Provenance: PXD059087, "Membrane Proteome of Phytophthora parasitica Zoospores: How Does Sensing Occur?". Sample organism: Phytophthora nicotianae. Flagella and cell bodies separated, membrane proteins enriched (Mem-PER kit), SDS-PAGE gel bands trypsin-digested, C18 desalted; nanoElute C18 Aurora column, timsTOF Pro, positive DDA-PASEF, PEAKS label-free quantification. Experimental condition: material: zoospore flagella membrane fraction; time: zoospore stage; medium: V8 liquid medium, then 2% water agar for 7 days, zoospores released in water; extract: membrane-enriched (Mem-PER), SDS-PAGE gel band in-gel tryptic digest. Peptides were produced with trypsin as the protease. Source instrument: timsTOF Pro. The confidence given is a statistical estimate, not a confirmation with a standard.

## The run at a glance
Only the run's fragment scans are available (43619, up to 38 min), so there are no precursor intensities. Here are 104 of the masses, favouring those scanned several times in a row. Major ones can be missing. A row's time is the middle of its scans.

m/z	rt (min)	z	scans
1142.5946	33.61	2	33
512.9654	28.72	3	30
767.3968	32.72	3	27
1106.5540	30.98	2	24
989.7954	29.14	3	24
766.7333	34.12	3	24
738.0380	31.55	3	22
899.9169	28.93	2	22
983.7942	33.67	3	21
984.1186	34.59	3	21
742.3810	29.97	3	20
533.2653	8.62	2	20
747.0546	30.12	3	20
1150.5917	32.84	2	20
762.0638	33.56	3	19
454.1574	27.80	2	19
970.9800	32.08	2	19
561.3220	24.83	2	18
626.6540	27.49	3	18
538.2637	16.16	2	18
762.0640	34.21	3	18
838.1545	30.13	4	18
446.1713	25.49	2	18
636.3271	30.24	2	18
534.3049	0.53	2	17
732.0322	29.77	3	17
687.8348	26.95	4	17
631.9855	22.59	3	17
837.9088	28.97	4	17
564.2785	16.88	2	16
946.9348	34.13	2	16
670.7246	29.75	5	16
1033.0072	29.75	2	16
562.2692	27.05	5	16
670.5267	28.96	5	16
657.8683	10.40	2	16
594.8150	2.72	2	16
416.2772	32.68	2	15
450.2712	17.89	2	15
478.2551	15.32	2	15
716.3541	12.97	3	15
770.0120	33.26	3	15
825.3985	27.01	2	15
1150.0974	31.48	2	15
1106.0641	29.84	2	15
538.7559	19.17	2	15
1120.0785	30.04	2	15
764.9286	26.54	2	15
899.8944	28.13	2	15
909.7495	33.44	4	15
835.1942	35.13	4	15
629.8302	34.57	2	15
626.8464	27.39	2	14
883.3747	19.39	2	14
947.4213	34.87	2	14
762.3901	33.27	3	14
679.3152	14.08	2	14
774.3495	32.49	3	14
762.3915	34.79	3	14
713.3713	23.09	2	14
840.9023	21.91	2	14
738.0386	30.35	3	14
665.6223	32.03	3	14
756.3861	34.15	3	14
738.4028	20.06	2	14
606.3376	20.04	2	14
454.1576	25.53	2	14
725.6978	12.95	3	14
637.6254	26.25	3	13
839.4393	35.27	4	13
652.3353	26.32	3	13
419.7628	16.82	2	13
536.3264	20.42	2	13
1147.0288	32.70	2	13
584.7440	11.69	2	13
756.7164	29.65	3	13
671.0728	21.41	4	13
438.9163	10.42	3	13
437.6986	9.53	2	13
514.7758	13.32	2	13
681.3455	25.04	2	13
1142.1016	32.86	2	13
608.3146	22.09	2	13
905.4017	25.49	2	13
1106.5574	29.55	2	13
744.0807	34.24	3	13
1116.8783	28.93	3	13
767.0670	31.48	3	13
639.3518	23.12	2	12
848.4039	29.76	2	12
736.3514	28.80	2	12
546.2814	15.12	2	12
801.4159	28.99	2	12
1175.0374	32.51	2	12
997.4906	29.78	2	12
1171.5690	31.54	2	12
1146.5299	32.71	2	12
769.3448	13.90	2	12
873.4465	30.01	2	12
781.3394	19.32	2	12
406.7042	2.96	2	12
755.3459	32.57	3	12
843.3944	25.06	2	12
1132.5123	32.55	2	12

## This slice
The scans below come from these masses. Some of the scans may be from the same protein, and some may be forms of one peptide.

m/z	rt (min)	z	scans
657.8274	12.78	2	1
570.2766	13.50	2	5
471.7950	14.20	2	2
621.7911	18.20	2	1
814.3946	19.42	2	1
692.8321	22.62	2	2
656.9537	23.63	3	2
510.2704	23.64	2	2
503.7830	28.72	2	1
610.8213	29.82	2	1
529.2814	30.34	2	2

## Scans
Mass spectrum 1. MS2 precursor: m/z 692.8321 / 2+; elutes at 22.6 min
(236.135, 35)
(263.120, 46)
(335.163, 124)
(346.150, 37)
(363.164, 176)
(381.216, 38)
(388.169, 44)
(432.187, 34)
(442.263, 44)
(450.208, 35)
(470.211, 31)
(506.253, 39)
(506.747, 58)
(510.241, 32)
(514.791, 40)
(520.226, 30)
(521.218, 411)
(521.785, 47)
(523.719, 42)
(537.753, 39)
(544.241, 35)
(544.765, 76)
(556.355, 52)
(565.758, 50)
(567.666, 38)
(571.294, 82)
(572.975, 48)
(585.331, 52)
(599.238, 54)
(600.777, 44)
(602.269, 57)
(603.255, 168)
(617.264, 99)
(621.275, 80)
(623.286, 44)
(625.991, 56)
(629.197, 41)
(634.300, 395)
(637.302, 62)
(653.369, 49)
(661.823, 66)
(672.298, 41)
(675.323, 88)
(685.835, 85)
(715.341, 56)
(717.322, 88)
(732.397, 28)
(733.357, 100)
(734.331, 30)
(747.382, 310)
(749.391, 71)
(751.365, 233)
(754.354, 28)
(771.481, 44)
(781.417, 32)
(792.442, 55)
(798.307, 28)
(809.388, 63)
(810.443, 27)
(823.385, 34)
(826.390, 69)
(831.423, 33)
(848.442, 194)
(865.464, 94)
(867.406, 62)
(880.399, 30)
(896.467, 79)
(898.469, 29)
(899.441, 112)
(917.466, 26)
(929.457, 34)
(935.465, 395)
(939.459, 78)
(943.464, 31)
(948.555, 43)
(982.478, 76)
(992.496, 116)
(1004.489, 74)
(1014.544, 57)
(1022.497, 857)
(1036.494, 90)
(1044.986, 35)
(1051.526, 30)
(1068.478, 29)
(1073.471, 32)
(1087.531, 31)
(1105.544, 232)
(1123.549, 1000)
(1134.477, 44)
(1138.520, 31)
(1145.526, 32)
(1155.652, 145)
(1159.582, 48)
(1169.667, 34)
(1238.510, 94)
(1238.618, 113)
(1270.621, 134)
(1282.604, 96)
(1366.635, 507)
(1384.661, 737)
Possible sequences:
1. NFTSSTLIGEC[Carbamidomethyl]R (confident, 99%)
From: Extended synaptotagmin-1 (AM587_10014272, W2IRC4)
Peaks accounted for: 521.218 is y4 | 634.300 is y5 | 747.382 is y6 | 848.442 is y7 | 935.465 is y8 | 1022.497 is y9 | 1123.549 is y10 | 1270.621 is y11 | 363.164 is b3 | 751.365 is b7 | 617.264 is y5-NH3 | 917.466 is y8-H2O | 1004.489 is y9-H2O | 1105.544 is y10-H2O | 432.187 is b4-H2O | 733.357 is b7-H2O | 734.331 is b7-NH3 | 1384.661 is precursor

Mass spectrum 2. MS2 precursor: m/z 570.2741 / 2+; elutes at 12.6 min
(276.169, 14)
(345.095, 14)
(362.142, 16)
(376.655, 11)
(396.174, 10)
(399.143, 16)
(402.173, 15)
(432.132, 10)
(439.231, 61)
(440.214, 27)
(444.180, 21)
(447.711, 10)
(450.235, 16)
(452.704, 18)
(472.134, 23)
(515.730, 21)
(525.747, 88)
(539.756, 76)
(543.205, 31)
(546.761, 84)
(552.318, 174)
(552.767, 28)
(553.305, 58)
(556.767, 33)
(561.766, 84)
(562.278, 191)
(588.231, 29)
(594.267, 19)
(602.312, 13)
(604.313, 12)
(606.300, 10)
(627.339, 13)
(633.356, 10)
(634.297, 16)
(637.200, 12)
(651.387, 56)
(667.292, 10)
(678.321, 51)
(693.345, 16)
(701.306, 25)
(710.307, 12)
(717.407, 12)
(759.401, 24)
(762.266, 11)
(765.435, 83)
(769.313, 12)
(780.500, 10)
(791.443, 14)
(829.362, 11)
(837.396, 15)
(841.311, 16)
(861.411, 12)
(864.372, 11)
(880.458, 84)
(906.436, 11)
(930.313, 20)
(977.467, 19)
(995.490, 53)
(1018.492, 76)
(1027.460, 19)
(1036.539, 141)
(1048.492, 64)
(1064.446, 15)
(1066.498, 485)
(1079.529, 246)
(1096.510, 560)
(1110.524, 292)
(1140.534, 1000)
Possible sequences:
1. GSDDNVIYTR (confident, 99%)
From: BCNT-C domain-containing protein (L914_01164, W2P4A6)
Peaks accounted for: 276.169 is y2 | 439.231 is y3 | 552.318 is y4 | 651.387 is y5 | 765.435 is y6 | 880.458 is y7 | 995.490 is y8 | 588.231 is b6 | 701.306 is b7 | 864.372 is b8 | 977.467 is y8-H2O | 472.134 is b5-NH3 | 561.766 is precursor-NH3²⁺

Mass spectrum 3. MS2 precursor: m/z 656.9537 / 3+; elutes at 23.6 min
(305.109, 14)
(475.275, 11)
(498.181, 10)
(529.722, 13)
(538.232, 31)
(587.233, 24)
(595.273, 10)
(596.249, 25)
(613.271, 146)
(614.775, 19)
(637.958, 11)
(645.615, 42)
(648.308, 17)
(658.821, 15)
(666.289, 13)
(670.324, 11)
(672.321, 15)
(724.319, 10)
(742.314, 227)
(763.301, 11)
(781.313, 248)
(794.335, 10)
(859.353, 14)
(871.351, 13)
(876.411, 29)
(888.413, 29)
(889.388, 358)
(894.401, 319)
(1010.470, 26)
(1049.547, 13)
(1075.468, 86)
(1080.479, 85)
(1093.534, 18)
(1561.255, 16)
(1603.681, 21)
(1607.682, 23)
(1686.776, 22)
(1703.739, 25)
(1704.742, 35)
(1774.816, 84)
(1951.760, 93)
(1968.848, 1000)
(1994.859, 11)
Possible sequences:
1. GHAVDDADIWFEGDEHR (fairly confident, 90%)
From: Protein Ric1 (L914_08912, W2GVI7)
Peaks accounted for: 613.271 is y5 | 742.314 is y6 | 889.388 is y7 | 1075.468 is y8 | 538.232 is y8²⁺ | 1703.739 is y14 | 666.289 is b7 | 781.313 is b8 | 894.401 is b9 | 1080.479 is b10 | 596.249 is y5-NH3 | 529.722 is y8-NH3²⁺ | 794.335 is y13-NH3²⁺ | 763.301 is b8-H2O | 1968.848 is precursor | 1704.742 is y14 iso1

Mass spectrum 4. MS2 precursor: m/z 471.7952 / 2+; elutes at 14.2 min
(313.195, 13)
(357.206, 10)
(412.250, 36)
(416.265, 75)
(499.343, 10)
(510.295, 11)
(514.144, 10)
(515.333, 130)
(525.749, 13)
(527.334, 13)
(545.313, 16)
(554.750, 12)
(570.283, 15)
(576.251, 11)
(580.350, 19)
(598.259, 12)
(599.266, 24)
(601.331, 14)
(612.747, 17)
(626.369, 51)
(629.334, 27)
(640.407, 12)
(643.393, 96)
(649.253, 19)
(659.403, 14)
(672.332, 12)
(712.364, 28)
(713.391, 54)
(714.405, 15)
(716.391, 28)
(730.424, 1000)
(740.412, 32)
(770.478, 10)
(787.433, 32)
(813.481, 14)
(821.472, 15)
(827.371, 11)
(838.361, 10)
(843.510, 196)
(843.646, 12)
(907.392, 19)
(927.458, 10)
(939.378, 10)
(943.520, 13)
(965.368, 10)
Possible sequences:
1. VLSQVIQR (confident, 99%)
From: GB1/RHD3-type G domain-containing protein (L916_16723, W2KEG9)
Peaks accounted for: 416.265 is y3 | 515.333 is y4 | 643.393 is y5 | 730.424 is y6 | 843.510 is y7 | 640.407 is b6 | 626.369 is y5-NH3 | 357.206 is y6-NH3²⁺ | 510.295 is b5-NH3

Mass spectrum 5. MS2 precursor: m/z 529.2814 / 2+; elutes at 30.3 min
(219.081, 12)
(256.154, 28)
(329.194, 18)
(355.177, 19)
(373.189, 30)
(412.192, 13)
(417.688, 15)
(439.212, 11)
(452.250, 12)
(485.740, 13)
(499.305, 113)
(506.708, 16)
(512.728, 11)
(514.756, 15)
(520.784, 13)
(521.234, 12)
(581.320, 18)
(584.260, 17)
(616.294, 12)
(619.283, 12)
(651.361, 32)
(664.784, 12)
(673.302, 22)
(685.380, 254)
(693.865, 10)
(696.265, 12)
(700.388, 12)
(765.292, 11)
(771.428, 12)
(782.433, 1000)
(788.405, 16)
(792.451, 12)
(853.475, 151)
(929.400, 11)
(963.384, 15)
Possible sequences:
1. GFAPWGIGPR (confident, 99%)
From: Uncharacterized protein (L916_00224, W2JVU7)
Peaks accounted for: 329.194 is y3 | 499.305 is y5 | 685.380 is y6 | 782.433 is y7 | 853.475 is y8 | 373.189 is b4 | 616.294 is b6 | 355.177 is b4-H2O

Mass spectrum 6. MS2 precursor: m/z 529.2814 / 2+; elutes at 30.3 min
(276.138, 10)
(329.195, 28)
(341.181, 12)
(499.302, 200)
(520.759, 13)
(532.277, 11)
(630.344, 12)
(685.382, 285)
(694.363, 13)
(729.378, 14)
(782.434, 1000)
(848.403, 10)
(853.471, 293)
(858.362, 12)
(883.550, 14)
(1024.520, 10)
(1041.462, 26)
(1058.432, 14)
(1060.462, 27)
Same precursor as scan 5 and at about the same time. The peaks in common include scan 5's y3, y5, y6, y7 and y8.
Possible sequences:
1. GFAPWGIGPR (confident, 99%)
From: Uncharacterized protein (L916_00224, W2JVU7)
Peaks accounted for: 329.195 is y3 | 499.302 is y5 | 685.382 is y6 | 782.434 is y7 | 853.471 is y8 | 276.138 is b3 | 729.378 is b7

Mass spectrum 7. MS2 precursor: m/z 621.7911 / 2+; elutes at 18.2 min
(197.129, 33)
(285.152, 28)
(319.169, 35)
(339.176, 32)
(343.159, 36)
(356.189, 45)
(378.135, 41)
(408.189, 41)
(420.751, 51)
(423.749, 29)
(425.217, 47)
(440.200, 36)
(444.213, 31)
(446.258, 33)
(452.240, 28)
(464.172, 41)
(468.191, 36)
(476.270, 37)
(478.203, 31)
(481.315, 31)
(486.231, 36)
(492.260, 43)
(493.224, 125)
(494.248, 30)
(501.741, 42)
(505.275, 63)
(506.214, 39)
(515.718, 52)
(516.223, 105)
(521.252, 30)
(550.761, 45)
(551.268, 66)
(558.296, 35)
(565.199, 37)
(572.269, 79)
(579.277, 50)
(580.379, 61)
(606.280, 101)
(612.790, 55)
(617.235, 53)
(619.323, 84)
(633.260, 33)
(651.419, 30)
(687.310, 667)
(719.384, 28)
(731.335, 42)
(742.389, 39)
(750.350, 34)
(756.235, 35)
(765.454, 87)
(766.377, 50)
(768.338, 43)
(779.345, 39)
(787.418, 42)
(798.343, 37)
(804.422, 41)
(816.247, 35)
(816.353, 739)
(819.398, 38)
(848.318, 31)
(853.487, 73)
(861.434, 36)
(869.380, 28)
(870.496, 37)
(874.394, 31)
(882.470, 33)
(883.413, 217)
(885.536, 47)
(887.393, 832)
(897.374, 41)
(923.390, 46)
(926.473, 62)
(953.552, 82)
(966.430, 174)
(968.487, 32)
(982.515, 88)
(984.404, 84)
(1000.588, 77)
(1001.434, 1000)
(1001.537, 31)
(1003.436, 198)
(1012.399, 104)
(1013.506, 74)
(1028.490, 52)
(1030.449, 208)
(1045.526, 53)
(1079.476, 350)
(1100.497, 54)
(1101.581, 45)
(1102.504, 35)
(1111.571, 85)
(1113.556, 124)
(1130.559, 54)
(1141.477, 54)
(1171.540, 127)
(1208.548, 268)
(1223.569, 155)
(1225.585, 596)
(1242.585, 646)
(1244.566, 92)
Possible sequences:
1. AAVNAEFDSYR (confident, 99%)
From: GB1/RHD3-type G domain-containing protein (L916_16723, W2KEG9)
Peaks accounted for: 425.217 is y3 | 687.310 is y5 | 816.353 is y6 | 887.393 is y7 | 1001.434 is y8 | 1100.497 is y9 | 550.761 is y9²⁺ | 1171.540 is y10 | 356.189 is b4 | 408.189 is y3-NH3 | 798.343 is y6-H2O | 869.380 is y7-H2O | 984.404 is y8-NH3 | 612.790 is precursor-H2O²⁺ | 1242.585 is precursor

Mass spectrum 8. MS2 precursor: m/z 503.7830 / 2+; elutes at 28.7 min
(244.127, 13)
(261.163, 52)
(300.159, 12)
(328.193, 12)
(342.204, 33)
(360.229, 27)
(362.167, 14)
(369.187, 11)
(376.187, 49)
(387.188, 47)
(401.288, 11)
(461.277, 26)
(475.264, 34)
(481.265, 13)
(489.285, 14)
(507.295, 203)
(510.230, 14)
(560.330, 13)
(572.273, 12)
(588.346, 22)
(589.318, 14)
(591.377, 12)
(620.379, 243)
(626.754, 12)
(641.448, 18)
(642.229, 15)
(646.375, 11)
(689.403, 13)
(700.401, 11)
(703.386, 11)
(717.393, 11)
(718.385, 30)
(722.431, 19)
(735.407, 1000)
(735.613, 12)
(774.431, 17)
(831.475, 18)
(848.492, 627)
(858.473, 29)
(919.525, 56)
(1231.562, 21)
Possible sequences:
1. SAIDIFVNK (confident, 99%)
From: Inosine-5'-monophosphate dehydrogenase (L915_16537, W2G4P5)
Peaks accounted for: 360.229 is y3 | 507.295 is y4 | 620.379 is y5 | 735.407 is y6 | 848.492 is y7 | 919.525 is y8 | 387.188 is b4 | 244.127 is y2-NH3 | 489.285 is y4-H2O | 717.393 is y6-H2O | 718.385 is y6-NH3 | 261.163 is IF internal | 300.159 is AID internal | 342.204 is IDI internal | 376.187 is DIF internal

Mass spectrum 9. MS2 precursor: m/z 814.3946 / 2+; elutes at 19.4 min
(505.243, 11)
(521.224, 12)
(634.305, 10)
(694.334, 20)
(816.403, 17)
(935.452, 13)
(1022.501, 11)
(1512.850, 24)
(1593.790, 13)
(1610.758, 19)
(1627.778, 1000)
Compared with scan 1, this peptide measures about 243.12 Da heavier. The peaks in common include scan 1's y4, y5, y8 and y9.
Possible sequences:
1. DKNFTSSTLIGEC[Carbamidomethyl]R (fairly confident, 90%)
From: Extended synaptotagmin-1 (AM587_10014272, W2IRC4)
Peaks accounted for: 521.224 is y4 | 634.305 is y5 | 935.452 is y8 | 1022.501 is y9 | 505.243 is b4 | 1627.778 is precursor

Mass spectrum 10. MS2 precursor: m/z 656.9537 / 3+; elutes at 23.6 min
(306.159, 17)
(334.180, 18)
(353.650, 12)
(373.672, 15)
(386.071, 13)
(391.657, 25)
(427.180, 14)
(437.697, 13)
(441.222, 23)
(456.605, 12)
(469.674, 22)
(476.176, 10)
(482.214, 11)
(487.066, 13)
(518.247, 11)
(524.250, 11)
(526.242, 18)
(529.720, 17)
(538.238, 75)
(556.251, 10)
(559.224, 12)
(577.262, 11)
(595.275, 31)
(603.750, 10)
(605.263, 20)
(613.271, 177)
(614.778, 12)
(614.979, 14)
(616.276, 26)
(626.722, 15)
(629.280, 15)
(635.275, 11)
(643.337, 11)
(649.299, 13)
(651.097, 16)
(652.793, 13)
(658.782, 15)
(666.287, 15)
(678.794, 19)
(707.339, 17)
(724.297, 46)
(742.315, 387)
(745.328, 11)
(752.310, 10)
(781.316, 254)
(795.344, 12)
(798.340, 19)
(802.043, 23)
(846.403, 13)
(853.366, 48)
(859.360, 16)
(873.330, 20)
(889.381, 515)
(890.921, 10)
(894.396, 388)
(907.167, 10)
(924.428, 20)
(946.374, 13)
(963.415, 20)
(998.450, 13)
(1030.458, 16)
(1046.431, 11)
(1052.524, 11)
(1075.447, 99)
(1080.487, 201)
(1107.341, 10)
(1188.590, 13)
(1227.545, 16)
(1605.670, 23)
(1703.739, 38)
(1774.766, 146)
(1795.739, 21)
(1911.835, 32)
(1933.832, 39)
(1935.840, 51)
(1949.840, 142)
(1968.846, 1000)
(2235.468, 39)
Same precursor as scan 3 and at about the same time. Recurring here: scan 3's b9, b10, y5, y6, y7, y8, y8²⁺ and y14.
Possible sequences:
1. GHAVDDADIWFEGDEHR (confident, 99%)
From: Protein Ric1 (L914_08912, W2GVI7)
Peaks accounted for: 441.222 is y3 | 556.251 is y4 | 613.271 is y5 | 742.315 is y6 | 889.381 is y7 | 1075.447 is y8 | 538.238 is y8²⁺ | 745.328 is y12²⁺ | 1703.739 is y14 | 1774.766 is y15 | 1911.835 is y16 | 666.287 is b7 | 781.316 is b8 | 894.396 is b9 | 1080.487 is b10 | 1227.545 is b11 | 678.794 is b12²⁺ | 724.297 is y6-H2O | 529.720 is y8-NH3²⁺ | 605.263 is b11-H2O²⁺ | 1968.846 is precursor

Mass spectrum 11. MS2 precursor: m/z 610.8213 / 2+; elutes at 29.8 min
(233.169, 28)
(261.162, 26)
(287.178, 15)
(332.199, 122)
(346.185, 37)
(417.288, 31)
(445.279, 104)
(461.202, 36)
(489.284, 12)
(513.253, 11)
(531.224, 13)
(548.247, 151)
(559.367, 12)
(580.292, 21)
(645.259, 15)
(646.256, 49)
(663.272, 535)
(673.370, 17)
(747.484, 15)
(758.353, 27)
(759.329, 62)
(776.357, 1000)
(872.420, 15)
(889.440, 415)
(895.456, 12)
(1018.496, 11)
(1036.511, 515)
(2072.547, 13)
Possible sequences:
1. AIFILDSDGNR (confident, 99%)
From: Coatomer subunit zeta-1 (AM587_10017518, A0A0W8C8R4)
Peaks accounted for: 346.185 is y3 | 548.247 is y5 | 663.272 is y6 | 776.357 is y7 | 889.440 is y8 | 1036.511 is y9 | 332.199 is b3 | 445.279 is b4 | 531.224 is y5-NH3 | 645.259 is y6-H2O | 758.353 is y7-H2O | 759.329 is y7-NH3 | 872.420 is y8-NH3 | 1018.496 is y9-H2O | 417.288 is a4 | 261.162 is IF internal

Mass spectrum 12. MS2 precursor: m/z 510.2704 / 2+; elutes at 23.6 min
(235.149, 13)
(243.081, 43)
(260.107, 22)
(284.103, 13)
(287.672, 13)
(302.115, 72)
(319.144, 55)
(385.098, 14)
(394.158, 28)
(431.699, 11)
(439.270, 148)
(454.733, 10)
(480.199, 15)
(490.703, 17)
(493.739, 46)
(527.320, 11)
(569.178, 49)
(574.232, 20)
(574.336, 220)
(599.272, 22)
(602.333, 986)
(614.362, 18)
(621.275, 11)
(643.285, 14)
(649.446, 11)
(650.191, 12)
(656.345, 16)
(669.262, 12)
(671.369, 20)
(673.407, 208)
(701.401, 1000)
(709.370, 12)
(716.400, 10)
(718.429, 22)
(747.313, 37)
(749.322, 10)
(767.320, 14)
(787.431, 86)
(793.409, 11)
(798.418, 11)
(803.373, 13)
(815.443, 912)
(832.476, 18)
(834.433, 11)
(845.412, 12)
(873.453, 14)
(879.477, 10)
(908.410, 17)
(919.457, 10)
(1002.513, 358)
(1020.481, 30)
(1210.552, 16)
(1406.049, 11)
Possible sequences: unknown

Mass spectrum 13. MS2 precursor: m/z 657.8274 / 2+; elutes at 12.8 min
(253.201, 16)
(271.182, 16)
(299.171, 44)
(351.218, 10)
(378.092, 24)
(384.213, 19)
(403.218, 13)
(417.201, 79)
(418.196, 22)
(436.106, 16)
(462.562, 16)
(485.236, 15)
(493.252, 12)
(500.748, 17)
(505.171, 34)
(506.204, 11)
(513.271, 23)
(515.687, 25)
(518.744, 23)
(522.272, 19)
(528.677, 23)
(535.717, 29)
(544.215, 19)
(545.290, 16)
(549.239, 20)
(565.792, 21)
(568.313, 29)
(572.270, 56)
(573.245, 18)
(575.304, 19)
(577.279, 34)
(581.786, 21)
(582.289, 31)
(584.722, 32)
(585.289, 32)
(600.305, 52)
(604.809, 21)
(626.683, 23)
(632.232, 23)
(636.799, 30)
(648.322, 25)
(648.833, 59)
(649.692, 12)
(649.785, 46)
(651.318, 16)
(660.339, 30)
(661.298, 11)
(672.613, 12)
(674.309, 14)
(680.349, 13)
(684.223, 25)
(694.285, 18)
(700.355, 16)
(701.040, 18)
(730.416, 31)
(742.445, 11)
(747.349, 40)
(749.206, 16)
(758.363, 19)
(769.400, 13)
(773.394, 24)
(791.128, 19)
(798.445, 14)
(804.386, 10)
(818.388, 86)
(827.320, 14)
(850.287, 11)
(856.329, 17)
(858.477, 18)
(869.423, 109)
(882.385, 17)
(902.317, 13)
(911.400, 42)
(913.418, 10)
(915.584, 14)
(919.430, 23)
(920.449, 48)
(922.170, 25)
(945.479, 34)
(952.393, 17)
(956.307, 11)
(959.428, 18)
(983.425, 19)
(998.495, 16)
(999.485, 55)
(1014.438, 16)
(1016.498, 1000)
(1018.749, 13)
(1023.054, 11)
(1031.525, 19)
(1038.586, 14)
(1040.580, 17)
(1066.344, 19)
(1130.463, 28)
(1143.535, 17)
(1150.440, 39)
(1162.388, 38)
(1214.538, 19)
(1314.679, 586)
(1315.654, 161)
Possible sequences:
1. GAGLPTASDKPATE (tentative, 60%)
From: Uncharacterized protein (L916_00224, W2JVU7), if the peptide is right
Peaks accounted for: 417.201 is y4 | 545.290 is y5 | 747.349 is y7 | 818.388 is y8 | 919.430 is y9 | 1016.498 is y10 | 299.171 is b4 | 568.313 is b7 | 998.495 is y10-H2O | 585.289 is y12-NH3²⁺ | 575.304 is b13-H2O²⁺ | 648.833 is precursor-H2O²⁺

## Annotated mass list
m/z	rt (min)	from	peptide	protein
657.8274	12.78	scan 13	GAGLPTASDKPATE (uncertain)	Uncharacterized protein (W2JVU7), if the peptide is right
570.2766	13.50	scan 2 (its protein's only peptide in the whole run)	GSDDNVIYTR	BCNT-C domain-containing protein (W2P4A6) (rests on one peptide)
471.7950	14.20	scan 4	VLSQVIQR	GB1/RHD3-type G domain-containing protein (W2KEG9)
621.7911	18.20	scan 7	AAVNAEFDSYR	GB1/RHD3-type G domain-containing protein (W2KEG9)
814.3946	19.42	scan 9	DKNFTSSTLIGEC[Carbamidomethyl]R	Extended synaptotagmin-1 (W2IRC4)
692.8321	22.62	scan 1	NFTSSTLIGEC[Carbamidomethyl]R	Extended synaptotagmin-1 (W2IRC4)
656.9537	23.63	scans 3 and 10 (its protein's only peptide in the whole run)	GHAVDDADIWFEGDEHR	Protein Ric1 (W2GVI7) (rests on one peptide)
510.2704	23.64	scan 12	unknown	-
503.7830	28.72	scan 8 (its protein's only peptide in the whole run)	SAIDIFVNK	Inosine-5'-monophosphate dehydrogenase (W2G4P5) (rests on one peptide)
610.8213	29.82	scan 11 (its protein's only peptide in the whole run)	AIFILDSDGNR	Coatomer subunit zeta-1 (A0A0W8C8R4) (rests on one peptide)
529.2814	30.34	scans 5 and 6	GFAPWGIGPR	Uncharacterized protein (W2JVU7)

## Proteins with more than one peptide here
- Scans 1 and 9: 2 peptides of Extended synaptotagmin-1 (AM587_10014272, W2IRC4). These scans cover residues 73-86 of its 328 residues.
- Scans 4 and 7: 2 peptides of GB1/RHD3-type G domain-containing protein (L916_16723, W2KEG9). These scans cover residues 486-496 and 576-583 of its 881 residues.